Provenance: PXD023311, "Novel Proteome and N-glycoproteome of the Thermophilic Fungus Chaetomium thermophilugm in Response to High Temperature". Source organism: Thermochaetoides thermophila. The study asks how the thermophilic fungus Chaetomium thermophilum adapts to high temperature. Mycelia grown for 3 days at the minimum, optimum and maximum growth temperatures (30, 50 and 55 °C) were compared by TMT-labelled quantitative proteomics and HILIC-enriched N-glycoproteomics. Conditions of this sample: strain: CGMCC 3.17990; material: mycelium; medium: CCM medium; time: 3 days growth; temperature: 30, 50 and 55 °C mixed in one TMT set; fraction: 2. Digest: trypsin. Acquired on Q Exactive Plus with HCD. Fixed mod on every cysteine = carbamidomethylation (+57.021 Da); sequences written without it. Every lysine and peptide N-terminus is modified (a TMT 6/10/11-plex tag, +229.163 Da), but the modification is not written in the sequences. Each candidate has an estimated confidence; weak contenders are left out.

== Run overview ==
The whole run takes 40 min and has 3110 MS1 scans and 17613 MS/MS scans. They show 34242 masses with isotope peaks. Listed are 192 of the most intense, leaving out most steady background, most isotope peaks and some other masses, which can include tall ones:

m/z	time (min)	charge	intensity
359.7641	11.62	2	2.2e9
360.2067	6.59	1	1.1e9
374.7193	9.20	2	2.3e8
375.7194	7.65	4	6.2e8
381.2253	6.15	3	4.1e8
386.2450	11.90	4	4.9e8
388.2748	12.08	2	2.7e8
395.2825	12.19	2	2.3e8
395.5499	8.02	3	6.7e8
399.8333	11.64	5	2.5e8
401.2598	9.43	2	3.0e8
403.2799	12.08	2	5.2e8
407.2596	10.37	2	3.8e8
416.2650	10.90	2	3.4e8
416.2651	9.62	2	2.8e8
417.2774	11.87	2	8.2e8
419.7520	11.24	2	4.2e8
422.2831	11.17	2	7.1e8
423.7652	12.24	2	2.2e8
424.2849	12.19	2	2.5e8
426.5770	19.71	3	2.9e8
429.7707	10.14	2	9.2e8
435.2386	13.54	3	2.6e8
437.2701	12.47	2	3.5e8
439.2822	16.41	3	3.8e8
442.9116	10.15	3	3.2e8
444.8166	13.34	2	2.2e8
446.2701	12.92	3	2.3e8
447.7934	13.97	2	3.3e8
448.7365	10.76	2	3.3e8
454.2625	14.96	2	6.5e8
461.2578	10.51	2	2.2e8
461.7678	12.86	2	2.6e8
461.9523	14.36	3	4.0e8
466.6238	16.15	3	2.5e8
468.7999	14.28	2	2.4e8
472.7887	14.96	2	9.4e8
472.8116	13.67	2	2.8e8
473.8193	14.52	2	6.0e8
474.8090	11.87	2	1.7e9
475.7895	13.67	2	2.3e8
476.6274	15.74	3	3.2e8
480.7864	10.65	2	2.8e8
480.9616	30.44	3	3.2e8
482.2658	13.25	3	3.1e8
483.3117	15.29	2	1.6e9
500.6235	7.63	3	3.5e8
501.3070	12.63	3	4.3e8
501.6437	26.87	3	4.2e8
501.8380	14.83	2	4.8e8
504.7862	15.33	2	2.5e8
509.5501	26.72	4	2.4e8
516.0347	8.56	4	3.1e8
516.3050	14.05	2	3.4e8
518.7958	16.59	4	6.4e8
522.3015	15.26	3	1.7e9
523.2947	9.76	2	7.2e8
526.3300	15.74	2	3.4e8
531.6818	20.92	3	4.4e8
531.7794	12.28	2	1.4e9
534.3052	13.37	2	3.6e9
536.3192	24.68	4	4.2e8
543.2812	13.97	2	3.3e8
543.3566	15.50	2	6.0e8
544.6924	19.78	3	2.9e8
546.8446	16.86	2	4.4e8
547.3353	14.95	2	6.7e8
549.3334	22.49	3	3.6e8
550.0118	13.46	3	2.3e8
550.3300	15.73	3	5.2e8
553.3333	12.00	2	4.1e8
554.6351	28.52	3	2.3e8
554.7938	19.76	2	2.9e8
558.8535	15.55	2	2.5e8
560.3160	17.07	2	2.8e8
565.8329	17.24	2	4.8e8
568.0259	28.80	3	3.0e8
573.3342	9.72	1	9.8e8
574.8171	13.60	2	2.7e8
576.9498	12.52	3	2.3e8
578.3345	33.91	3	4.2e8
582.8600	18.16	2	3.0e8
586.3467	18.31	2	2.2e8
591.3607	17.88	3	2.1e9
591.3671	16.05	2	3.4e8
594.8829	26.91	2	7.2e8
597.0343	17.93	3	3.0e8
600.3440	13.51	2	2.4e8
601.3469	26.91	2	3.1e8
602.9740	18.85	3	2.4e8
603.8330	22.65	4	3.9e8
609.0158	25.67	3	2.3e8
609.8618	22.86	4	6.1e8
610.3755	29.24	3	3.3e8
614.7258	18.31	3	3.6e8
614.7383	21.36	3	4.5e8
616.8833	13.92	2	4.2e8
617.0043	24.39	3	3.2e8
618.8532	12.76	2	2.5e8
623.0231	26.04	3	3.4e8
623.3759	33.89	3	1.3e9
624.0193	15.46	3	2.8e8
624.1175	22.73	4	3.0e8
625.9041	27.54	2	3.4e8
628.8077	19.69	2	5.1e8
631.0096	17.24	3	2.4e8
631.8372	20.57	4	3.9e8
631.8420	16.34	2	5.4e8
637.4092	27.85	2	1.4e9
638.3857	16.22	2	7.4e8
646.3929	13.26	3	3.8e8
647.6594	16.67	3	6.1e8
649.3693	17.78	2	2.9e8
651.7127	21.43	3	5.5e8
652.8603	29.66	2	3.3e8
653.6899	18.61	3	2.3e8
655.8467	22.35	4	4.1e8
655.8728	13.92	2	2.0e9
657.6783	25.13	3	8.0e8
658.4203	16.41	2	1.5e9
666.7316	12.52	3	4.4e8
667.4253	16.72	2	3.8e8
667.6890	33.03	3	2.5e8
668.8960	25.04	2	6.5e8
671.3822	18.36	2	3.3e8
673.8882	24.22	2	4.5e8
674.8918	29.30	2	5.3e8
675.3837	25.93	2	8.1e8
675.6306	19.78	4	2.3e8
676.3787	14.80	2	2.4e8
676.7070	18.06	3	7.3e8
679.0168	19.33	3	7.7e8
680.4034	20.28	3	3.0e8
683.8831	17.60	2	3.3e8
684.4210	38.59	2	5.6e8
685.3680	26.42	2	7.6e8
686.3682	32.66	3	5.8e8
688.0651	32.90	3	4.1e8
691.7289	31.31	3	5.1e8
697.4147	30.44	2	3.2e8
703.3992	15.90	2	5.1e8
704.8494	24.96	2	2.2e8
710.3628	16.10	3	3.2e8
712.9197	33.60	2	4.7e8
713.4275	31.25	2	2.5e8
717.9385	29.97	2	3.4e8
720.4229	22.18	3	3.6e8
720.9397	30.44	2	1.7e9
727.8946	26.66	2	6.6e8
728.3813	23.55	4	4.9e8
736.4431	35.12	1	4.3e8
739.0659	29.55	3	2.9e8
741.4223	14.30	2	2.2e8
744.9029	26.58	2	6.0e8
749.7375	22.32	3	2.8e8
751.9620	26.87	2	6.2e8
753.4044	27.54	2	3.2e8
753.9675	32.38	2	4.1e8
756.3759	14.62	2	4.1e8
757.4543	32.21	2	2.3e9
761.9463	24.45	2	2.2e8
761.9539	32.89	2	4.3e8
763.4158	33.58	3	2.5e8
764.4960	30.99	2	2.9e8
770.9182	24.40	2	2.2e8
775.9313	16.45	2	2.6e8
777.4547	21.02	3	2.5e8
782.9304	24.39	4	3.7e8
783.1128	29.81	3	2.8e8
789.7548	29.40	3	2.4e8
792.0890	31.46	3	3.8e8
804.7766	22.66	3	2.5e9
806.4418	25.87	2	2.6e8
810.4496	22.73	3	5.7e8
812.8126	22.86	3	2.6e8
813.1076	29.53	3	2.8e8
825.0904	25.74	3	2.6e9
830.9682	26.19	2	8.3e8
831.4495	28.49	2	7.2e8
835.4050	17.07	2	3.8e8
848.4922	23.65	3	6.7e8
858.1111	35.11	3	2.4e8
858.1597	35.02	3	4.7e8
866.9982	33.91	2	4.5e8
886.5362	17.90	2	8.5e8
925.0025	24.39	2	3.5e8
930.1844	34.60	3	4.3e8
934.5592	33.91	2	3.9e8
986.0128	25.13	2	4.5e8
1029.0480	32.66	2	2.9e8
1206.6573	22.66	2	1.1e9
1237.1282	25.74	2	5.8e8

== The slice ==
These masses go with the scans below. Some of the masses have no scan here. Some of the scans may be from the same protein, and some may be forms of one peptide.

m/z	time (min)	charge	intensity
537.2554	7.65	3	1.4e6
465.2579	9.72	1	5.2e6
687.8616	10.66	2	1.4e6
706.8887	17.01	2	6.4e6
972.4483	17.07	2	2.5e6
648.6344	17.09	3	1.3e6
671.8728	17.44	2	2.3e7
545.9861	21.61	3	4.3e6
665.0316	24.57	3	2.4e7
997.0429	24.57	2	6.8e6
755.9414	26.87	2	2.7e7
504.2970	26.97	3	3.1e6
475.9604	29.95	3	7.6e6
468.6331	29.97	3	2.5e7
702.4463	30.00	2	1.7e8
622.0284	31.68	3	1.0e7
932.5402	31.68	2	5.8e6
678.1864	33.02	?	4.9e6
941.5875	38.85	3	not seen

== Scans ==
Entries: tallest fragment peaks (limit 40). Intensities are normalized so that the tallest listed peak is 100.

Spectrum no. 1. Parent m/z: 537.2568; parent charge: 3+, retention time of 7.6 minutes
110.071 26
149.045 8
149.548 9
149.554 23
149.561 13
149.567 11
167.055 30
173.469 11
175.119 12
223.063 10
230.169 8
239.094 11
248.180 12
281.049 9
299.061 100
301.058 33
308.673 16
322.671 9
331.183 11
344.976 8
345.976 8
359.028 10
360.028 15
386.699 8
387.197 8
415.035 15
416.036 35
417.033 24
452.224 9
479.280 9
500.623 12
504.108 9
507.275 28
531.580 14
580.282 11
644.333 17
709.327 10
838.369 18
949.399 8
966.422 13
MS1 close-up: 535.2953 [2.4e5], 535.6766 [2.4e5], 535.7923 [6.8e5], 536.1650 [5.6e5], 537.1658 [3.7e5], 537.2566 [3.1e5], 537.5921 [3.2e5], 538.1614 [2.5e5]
Putative peptide: NYHQEQ(+0.98)QYNR
Estimated probability: 95%
Alternatives: none in contention
Protein: Uncharacterized protein (CTHT_0006400, G0RYE4, Chaetomium thermophilum)
Fragment matches: y1 = 175.119 | y3 = 452.224 | y4 = 580.282 | y5 = 709.327 | y6 = 838.369 | y7 = 966.422 | b2 = 507.275 | b3 = 644.333 | b3++ = 322.671 | b4++ = 386.699 | y7-NH3 = 949.399 | a2 = 479.280 | precursor-NH3+++ = 531.580 | immonium H = 110.071 | cleaved tag = 230.169

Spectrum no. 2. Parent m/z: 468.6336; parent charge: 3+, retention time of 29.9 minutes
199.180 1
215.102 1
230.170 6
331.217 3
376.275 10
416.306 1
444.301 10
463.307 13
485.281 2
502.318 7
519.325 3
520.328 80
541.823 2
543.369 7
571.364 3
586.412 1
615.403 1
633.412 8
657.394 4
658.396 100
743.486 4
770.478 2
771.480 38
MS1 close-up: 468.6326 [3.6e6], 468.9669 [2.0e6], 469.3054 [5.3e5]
Putative peptide: TLVDLIGSK
Estimated probability: 99%
Alternatives: none in contention
Protein: Proteasome subunit alpha type (CTHT_0028210, G0S7I0, Chaetomium thermophilum)
Fragment matches: y1 = 376.275 | y2 = 463.307 | y3 = 520.328 | y4 = 633.412 | b1 = 331.217 | b2 = 444.301 | b3 = 543.369 | b4 = 658.396 | b5 = 771.480 | y3-H2O = 502.318 | y4-H2O = 615.403 | a2 = 416.306 | a5 = 743.486 | internal VD = 215.102 | cleaved tag = 230.170

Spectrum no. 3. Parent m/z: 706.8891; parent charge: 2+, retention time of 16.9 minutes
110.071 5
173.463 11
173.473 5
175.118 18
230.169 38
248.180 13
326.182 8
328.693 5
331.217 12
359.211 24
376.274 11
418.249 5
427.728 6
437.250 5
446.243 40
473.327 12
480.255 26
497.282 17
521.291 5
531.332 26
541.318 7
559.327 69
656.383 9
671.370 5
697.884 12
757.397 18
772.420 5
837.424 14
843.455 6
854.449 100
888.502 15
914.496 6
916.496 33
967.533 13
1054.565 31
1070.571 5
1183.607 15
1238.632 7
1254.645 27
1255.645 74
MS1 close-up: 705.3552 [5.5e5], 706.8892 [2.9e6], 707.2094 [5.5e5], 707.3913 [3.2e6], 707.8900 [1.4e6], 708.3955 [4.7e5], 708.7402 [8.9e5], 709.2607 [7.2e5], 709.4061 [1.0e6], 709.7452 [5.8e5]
Putative peptide: ESLPPYPGPAR
Estimated probability: 99%
Alternatives: none in contention
Protein: Uncharacterized protein (CTHT_0006400, G0RYE4, Chaetomium thermophilum)
Fragment matches: y1 = 175.118 | y5 = 497.282 | y7 = 757.397 | y8 = 854.449 | y8++ = 427.728 | y9 = 967.533 | y10 = 1054.565 | b1 = 359.211 | b2 = 446.243 | b3 = 559.327 | b4 = 656.383 | b6 = 916.496 | b8 = 1070.571 | y3-NH3 = 326.182 | y5-NH3 = 480.255 | y8-NH3 = 837.424 | b3-H2O = 541.318 | a1 = 331.217 | a2 = 418.249 | a3 = 531.332 | a6 = 888.502 | precursor-H2O++ = 697.884 | cleaved tag = 230.169

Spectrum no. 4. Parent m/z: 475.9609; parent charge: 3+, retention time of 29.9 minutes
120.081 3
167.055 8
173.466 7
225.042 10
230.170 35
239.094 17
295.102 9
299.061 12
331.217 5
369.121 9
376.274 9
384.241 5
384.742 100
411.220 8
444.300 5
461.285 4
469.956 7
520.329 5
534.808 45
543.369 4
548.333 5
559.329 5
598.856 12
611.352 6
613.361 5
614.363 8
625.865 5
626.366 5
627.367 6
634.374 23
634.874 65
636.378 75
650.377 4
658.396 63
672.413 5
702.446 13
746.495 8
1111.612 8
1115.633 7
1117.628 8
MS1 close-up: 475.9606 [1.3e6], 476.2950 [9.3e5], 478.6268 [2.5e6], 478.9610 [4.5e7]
Putative peptide: TLVDLIGSK, carrying a sodium ion in place of a proton (+21.982 Da) at an undetermined site
Estimated probability: 40%
Alternatives: none in contention
Protein: Proteasome subunit alpha type (CTHT_0028210, G0S7I0, Chaetomium thermophilum), if the peptide is right
Fragment matches: y1 = 376.274 | y3 = 520.329 | y5 = 746.495 | y8++ = 548.333 | b1 = 331.217 | b2 = 444.300 | b3 = 543.369 | precursor-H2O+++ = 469.956 | cleaved tag = 230.170

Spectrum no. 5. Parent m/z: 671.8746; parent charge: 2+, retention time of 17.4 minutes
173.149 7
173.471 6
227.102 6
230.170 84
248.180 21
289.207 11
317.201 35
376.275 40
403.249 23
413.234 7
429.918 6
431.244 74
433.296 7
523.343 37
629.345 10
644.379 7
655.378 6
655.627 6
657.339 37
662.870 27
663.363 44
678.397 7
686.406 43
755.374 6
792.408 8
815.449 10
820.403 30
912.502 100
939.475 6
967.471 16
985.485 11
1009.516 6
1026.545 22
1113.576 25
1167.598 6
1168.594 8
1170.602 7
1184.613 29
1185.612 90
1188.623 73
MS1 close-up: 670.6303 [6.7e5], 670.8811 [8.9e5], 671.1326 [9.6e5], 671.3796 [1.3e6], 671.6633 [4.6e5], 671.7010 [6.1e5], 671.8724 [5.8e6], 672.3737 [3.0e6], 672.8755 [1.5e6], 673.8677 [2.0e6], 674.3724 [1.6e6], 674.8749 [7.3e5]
Putative peptide: SNPEYFK
Estimated probability: 99%
Alternatives: none in contention
Protein: Defective in cullin neddylation protein (CTHT_0072200, G0SFU8, Chaetomium thermophilum)
Fragment matches: y1 = 376.275 | y2 = 523.343 | y3 = 686.406 | y4 = 815.449 | y5 = 912.502 | y6 = 1026.545 | b1 = 317.201 | b2 = 431.244 | b4 = 657.339 | b5 = 820.403 | b6 = 967.471 | y6-NH3 = 1009.516 | b2-H2O = 413.234 | a1 = 289.207 | a2 = 403.249 | a4 = 629.345 | a5 = 792.408 | a6 = 939.475 | precursor-H2O++ = 662.870 | precursor-NH3++ = 663.363 | internal PE = 227.102 | cleaved tag = 230.170

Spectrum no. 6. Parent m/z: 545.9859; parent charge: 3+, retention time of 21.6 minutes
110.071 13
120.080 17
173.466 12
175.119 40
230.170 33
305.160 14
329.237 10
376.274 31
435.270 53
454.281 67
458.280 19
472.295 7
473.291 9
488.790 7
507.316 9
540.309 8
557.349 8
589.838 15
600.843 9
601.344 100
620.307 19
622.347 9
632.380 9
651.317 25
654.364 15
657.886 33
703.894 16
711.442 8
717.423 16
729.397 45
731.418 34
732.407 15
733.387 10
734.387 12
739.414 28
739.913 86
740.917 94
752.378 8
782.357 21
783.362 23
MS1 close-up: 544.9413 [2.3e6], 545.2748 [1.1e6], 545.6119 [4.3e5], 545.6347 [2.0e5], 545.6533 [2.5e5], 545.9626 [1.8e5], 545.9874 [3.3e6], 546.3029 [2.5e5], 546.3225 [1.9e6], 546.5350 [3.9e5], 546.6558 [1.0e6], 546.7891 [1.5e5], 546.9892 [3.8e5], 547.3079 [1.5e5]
Putative peptide: VEVGN(+0.98)KDLFR
Estimated probability: 99%
Alternatives: none in contention
Protein: Phosphoacetylglucosamine mutase (CTHT_0052760, G0SDR9, Chaetomium thermophilum)
Fragment matches: y1 = 175.119 | y3 = 435.270 | y5++ = 454.281 | y7++ = 540.309 | y8++ = 589.838 | y9++ = 654.364 | b1 = 329.237 | b2 = 458.280 | b3 = 557.349 | b5 = 729.397 | b7++ = 601.344 | b8++ = 657.886 | b9++ = 731.418 | y2-NH3 = 305.160 | internal N(+0.98)K = 473.291 | immonium F = 120.080 | cleaved tag = 230.170

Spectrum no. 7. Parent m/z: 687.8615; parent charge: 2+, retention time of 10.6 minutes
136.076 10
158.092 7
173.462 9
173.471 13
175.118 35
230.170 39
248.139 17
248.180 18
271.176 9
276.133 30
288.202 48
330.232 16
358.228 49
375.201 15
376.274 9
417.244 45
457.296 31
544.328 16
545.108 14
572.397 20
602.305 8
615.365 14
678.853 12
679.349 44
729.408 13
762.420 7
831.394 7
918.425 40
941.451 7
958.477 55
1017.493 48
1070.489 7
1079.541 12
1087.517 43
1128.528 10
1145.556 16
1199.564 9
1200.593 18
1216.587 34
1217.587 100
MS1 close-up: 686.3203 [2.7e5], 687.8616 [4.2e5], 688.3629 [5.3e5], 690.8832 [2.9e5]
Putative peptide: QVSANNDELR
Estimated probability: 99%
Alternatives: none in contention
Protein: Uncharacterized protein (CTHT_0036310, G0S7C0, Chaetomium thermophilum)
Fragment matches: y1 = 175.118 | y2 = 288.202 | y3 = 417.244 | y7 = 831.394 | y8 = 918.425 | y9 = 1017.493 | b1 = 358.228 | b2 = 457.296 | b3 = 544.328 | b4 = 615.365 | b5 = 729.408 | b7 = 958.477 | b8 = 1087.517 | b9 = 1200.593 | y1-NH3 = 158.092 | y2-NH3 = 271.176 | b7-NH3 = 941.451 | b8-NH3 = 1070.489 | a1 = 330.232 | precursor-H2O++ = 678.853 | precursor-NH3++ = 679.349 | cleaved tag = 230.170

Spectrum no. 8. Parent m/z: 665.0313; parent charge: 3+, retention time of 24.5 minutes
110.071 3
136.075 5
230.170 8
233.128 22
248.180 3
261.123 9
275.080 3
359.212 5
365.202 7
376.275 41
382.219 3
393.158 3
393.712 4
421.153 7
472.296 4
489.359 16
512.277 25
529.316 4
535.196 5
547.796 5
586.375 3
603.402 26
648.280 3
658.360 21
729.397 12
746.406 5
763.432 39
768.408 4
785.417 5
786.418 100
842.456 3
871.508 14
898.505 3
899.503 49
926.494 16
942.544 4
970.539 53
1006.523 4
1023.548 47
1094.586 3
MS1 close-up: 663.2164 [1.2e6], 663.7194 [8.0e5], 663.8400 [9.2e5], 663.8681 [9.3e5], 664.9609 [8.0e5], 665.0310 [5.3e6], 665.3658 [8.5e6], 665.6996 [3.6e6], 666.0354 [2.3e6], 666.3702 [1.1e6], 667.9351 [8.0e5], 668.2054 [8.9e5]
Putative peptide: ELGEAGLAPYCNIK
Estimated probability: 99%
Alternatives: none in contention
Protein: aldehyde dehydrogenase (NAD(+)) (CTHT_0024230, G0S5B6, Chaetomium thermophilum)
Fragment matches: y1 = 376.275 | y2 = 489.359 | y3 = 603.402 | y4 = 763.432 | y4++ = 382.219 | y5 = 926.494 | y6 = 1023.548 | y6++ = 512.277 | y7 = 1094.586 | y7++ = 547.796 | b1 = 359.212 | b2 = 472.296 | b3 = 529.316 | b4 = 658.360 | b5 = 729.397 | b6 = 786.418 | b7 = 899.503 | b8 = 970.539 | y3-NH3 = 586.375 | y4-NH3 = 746.406 | y6-NH3 = 1006.523 | b6-H2O = 768.408 | a7 = 871.508 | a8 = 942.544 | internal PY-CO = 233.128 | internal PY = 261.123 | internal CN = 275.080 | internal PYC = 421.153 | internal PYCN = 535.196 | internal PYCNI = 648.280 | immonium Y = 136.075 | cleaved tag = 230.170

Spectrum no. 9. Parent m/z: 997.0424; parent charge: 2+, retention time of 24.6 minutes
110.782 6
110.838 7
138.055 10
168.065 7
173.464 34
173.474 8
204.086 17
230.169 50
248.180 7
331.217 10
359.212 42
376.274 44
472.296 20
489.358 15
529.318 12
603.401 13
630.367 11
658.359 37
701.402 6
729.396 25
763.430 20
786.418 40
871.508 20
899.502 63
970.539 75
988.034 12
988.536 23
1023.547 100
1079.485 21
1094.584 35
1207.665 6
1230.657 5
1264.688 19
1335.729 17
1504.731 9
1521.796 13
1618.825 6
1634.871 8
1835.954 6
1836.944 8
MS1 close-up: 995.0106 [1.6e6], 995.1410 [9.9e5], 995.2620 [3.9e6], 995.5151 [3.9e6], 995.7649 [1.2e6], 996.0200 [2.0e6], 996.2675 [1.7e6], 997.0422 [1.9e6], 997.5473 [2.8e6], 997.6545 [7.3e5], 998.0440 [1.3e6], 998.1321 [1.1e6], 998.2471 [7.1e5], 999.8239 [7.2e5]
Same neutral mass as scan 8, at another charge and at about the same time. The peaks in common include that scan's b7, b8, y1, y2, y3, y4, y6 and y7.
Putative peptide: ELGEAGLAPYCNIK
Estimated probability: 99%
Alternatives: none in contention
Protein: aldehyde dehydrogenase (NAD(+)) (CTHT_0024230, G0S5B6, Chaetomium thermophilum)
Fragment matches: y1 = 376.274 | y2 = 489.358 | y3 = 603.401 | y4 = 763.430 | y6 = 1023.547 | y7 = 1094.584 | y8 = 1207.665 | y9 = 1264.688 | y10 = 1335.729 | y12 = 1521.796 | y13 = 1634.871 | b1 = 359.212 | b2 = 472.296 | b3 = 529.318 | b4 = 658.359 | b5 = 729.396 | b6 = 786.418 | b7 = 899.502 | b8 = 970.539 | b10 = 1230.657 | b12 = 1504.731 | a1 = 331.217 | a4 = 630.367 | a5 = 701.402 | a7 = 871.508 | precursor-H2O++ = 988.034 | precursor-NH3++ = 988.536 | cleaved tag = 230.169

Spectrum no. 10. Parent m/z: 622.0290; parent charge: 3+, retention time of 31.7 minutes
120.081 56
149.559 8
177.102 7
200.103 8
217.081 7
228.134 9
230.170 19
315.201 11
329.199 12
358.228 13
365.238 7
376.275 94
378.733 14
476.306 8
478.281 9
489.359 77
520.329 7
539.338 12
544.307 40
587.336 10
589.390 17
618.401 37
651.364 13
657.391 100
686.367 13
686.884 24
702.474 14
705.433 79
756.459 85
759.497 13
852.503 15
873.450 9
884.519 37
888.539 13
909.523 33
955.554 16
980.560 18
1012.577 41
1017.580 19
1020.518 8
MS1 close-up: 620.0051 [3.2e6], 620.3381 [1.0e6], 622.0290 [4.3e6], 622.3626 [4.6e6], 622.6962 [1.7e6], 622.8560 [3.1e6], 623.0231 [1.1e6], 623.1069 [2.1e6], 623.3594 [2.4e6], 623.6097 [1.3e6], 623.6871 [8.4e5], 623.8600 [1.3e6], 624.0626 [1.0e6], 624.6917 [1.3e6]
Putative peptide: QWLVQAGFSEIK
Estimated probability: 99%
Alternatives: none in contention
Protein: Methyltransferase-like protein (CTHT_0058360, G0SCT5, Chaetomium thermophilum)
Fragment matches: y1 = 376.275 | y2 = 489.359 | y3 = 618.401 | y4 = 705.433 | y5 = 852.503 | y6 = 909.523 | y7 = 980.560 | b1 = 358.228 | b2 = 544.307 | b3 = 657.391 | b4 = 756.459 | b5 = 884.519 | b6 = 955.554 | b7 = 1012.577 | internal QA = 200.103 | internal SE = 217.081 | internal VQ = 228.134 | immonium F = 120.081 | cleaved tag = 230.170

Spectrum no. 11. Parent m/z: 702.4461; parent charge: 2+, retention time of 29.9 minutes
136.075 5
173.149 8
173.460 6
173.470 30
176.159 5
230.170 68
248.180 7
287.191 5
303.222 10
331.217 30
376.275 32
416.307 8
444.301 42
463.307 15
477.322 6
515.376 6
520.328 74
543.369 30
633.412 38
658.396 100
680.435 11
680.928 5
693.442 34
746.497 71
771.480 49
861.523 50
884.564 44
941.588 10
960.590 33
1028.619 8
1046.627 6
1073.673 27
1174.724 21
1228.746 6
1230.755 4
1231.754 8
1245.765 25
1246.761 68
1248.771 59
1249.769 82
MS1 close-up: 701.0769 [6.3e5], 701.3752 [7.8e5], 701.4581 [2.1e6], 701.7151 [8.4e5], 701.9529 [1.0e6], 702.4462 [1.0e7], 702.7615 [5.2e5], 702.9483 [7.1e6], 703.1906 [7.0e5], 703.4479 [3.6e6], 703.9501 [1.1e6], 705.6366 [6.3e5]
Same neutral mass as scan 2, at another charge and at about the same time. Shared peaks include that scan's b2, b3, b4, b5, y1, y2, y3 and y4.
Putative peptide: TLVDLIGSK
Estimated probability: 99%
Alternatives: none in contention
Protein: Proteasome subunit alpha type (CTHT_0028210, G0S7I0, Chaetomium thermophilum)
Fragment matches: y1 = 376.275 | y2 = 463.307 | y3 = 520.328 | y4 = 633.412 | y5 = 746.497 | y6 = 861.523 | y7 = 960.590 | y8 = 1073.673 | b1 = 331.217 | b2 = 444.301 | b3 = 543.369 | b4 = 658.396 | b5 = 771.480 | b6 = 884.564 | b7 = 941.588 | b8 = 1028.619 | a1 = 303.222 | a2 = 416.307 | a3 = 515.376 | precursor-H2O++ = 693.442 | cleaved tag = 230.170

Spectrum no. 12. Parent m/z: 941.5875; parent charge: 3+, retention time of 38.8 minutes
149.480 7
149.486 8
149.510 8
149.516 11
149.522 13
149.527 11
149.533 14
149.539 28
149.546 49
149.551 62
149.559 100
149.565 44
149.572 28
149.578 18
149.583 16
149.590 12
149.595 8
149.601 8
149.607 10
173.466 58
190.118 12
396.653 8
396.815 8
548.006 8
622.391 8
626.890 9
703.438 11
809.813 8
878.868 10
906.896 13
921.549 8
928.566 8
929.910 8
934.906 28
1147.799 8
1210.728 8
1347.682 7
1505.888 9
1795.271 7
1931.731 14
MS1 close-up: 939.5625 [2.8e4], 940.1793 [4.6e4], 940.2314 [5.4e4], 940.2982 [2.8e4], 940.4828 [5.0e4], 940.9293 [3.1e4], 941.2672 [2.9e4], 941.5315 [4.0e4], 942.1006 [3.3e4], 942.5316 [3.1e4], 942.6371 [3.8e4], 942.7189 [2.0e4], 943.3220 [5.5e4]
Putative peptide: unknown

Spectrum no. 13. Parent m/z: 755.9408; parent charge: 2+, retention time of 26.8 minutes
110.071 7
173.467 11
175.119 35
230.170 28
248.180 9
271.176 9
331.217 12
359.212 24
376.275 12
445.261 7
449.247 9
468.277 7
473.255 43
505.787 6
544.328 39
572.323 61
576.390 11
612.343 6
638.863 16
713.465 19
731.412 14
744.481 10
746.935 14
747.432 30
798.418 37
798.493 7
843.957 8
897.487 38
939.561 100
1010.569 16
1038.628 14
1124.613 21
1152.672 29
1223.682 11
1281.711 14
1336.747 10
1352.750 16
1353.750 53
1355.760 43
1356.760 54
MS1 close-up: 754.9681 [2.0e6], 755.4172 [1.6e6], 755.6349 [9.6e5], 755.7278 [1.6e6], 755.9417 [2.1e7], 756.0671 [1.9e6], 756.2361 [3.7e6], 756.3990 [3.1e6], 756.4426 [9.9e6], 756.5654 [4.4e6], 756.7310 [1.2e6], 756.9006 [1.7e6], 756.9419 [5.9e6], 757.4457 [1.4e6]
Putative peptide: ENVPEVINVLR
Estimated probability: 99%
Alternatives: none in contention
Protein: aldehyde dehydrogenase (NAD(+)) (CTHT_0024230, G0S5B6, Chaetomium thermophilum)
Fragment matches: y1 = 175.119 | y6 = 713.465 | y8 = 939.561 | y9 = 1038.628 | y10 = 1152.672 | b1 = 359.212 | b2 = 473.255 | b3 = 572.323 | b5 = 798.418 | b6 = 897.487 | b7 = 1010.569 | b8 = 1124.613 | b9 = 1223.682 | y2-NH3 = 271.176 | a1 = 331.217 | a2 = 445.261 | a3 = 544.328 | precursor-H2O++ = 746.935 | precursor-NH3++ = 747.432 | cleaved tag = 230.170

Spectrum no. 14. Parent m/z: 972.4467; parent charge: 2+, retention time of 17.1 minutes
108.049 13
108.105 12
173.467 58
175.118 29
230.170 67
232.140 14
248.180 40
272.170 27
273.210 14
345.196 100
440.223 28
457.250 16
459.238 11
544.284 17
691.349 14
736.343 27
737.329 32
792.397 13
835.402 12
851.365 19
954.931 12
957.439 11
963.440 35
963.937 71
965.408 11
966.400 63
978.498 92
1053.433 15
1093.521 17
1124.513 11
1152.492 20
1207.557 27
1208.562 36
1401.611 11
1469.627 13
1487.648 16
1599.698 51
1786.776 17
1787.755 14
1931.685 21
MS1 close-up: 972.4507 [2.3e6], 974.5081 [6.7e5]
Putative peptide: N(+0.98)NYDNDSVTFSPQGR
Estimated probability: 99%
Alternatives: none in contention
Protein: Proteasome subunit alpha type (CTHT_0028210, G0S7I0, Chaetomium thermophilum)
Fragment matches: y1 = 175.118 | y2 = 232.140 | y4 = 457.250 | y5 = 544.284 | y6 = 691.349 | y7 = 792.397 | y9 = 978.498 | y10 = 1093.521 | y11 = 1207.557 | y14 = 1599.698 | b1 = 345.196 | b2 = 459.238 | b4 = 737.329 | b5 = 851.365 | b6 = 966.400 | b7 = 1053.433 | b8 = 1152.492 | b11 = 1487.648 | y4-NH3 = 440.223 | b11-H2O = 1469.627 | precursor-H2O++ = 963.440 | precursor-NH3++ = 963.937 | cleaved tag = 230.170 | y11 isotope = 1208.562

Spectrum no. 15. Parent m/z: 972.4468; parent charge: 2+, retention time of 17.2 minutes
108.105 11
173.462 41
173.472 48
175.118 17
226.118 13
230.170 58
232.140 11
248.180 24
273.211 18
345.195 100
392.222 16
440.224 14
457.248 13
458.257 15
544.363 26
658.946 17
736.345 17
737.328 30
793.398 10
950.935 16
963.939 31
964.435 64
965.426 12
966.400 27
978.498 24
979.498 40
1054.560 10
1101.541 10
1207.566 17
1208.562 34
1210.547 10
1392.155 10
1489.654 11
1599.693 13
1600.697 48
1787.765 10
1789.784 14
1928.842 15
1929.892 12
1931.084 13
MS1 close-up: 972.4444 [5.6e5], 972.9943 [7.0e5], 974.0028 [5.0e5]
The same precursor as scan 14 and at about the same time. Shared peaks include that scan's b4, b6, y1, y2, y4, y9, y11 and y14.
Putative peptide: N(+0.98)NYDNDSVTFSPQGR
Estimated probability: 85%
Alternatives: none in contention
Protein: Proteasome subunit alpha type (CTHT_0028210, G0S7I0, Chaetomium thermophilum)
Fragment matches: y1 = 175.118 | y2 = 232.140 | y4 = 457.248 | y9 = 978.498 | y11 = 1207.566 | y14 = 1599.693 | b1 = 345.195 | b4 = 737.328 | b6 = 966.400 | y4-NH3 = 440.224 | precursor-NH3++ = 963.939 | cleaved tag = 230.170 | precursor-NH3++ isotope = 964.435

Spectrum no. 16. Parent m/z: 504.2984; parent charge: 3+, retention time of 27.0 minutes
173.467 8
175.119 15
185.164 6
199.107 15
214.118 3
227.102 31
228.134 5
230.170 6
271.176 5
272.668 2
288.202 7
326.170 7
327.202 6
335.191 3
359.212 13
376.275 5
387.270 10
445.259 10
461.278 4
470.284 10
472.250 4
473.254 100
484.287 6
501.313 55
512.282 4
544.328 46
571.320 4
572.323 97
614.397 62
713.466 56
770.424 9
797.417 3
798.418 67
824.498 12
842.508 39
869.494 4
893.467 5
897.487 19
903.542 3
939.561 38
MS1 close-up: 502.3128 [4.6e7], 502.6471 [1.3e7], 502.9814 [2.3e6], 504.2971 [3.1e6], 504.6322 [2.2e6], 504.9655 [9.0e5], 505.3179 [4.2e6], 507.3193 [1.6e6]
The same neutral mass as scan 13, in a different charge state and at about the same time. Recurring here: scan 13's b1, b2, b3, b5, b6, y1, y6 and y8.
Putative peptide: ENVPEVINVLR
Estimated probability: 99%
Alternatives: none in contention
Protein: aldehyde dehydrogenase (NAD(+)) (CTHT_0024230, G0S5B6, Chaetomium thermophilum)
Fragment matches: y1 = 175.119 | y2 = 288.202 | y3 = 387.270 | y4 = 501.313 | y5 = 614.397 | y6 = 713.466 | y7 = 842.508 | y8 = 939.561 | y8++ = 470.284 | b1 = 359.212 | b2 = 473.254 | b3 = 572.323 | b5 = 798.418 | b6 = 897.487 | y2-NH3 = 271.176 | y4-NH3 = 484.287 | y7-H2O = 824.498 | y8-H2O++ = 461.278 | a2 = 445.259 | a3 = 544.328 | a5 = 770.424 | a6 = 869.494 | internal PE-CO = 199.107 | internal NV = 214.118 | internal PE = 227.102 | internal IN = 228.134 | internal VPE = 326.170 | internal VIN = 327.202 | cleaved tag = 230.170

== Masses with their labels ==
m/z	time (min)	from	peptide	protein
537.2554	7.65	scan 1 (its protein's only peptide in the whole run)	NYHQEQ(+0.98)QYNR	Uncharacterized protein (G0RYE4) (rests on one peptide)
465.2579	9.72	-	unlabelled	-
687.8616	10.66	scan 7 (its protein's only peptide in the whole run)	QVSANNDELR	Uncharacterized protein (G0S7C0) (rests on one peptide)
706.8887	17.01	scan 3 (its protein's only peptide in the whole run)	ESLPPYPGPAR	Uncharacterized protein (G0RYE4) (rests on one peptide)
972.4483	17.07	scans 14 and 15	N(+0.98)NYDNDSVTFSPQGR	Proteasome subunit alpha type (G0S7I0)
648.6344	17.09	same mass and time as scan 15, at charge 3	N(+0.98)NYDNDSVTFSPQGR	Proteasome subunit alpha type (G0S7I0)
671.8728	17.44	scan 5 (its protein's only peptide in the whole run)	SNPEYFK	Defective in cullin neddylation protein (G0SFU8) (rests on one peptide)
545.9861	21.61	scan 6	VEVGN(+0.98)KDLFR	Phosphoacetylglucosamine mutase (G0SDR9)
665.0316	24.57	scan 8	ELGEAGLAPYCNIK	aldehyde dehydrogenase (NAD(+)) (G0S5B6)
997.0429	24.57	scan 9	ELGEAGLAPYCNIK	aldehyde dehydrogenase (NAD(+)) (G0S5B6)
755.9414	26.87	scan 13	ENVPEVINVLR	aldehyde dehydrogenase (NAD(+)) (G0S5B6)
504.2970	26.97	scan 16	ENVPEVINVLR	aldehyde dehydrogenase (NAD(+)) (G0S5B6)
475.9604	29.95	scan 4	TLVDLIGSK with a sodium ion in place of a proton (+21.982 Da); the site is not settled (only a guess)	Proteasome subunit alpha type (G0S7I0), if the peptide is right
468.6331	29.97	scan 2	TLVDLIGSK	Proteasome subunit alpha type (G0S7I0)
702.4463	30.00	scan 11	TLVDLIGSK	Proteasome subunit alpha type (G0S7I0)
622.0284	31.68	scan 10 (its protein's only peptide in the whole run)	QWLVQAGFSEIK	Methyltransferase-like protein (G0SCT5) (rests on one peptide)
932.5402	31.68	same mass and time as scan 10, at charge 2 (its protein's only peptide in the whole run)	QWLVQAGFSEIK	Methyltransferase-like protein (G0SCT5) (rests on one peptide)
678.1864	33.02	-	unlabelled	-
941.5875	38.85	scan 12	unlabelled	-

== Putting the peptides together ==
- Scans 1 and 3: 2 peptides of Uncharacterized protein (CTHT_0006400, G0RYE4, Chaetomium thermophilum). These scans cover residues 71-81 and 153-162 of its 424 residues.
- Scans 2, 11, 14 and 15: 2 peptides of Proteasome subunit alpha type (CTHT_0028210, G0S7I0, Chaetomium thermophilum). These scans cover residues 4-18 and 96-104 of its 251 residues. Scan 4 may belong here too.
- Scans 8, 9, 13 and 16: 2 peptides of aldehyde dehydrogenase (NAD(+)) (CTHT_0024230, G0S5B6, Chaetomium thermophilum). These scans cover residues 118-128 and 476-489 of its 497 residues.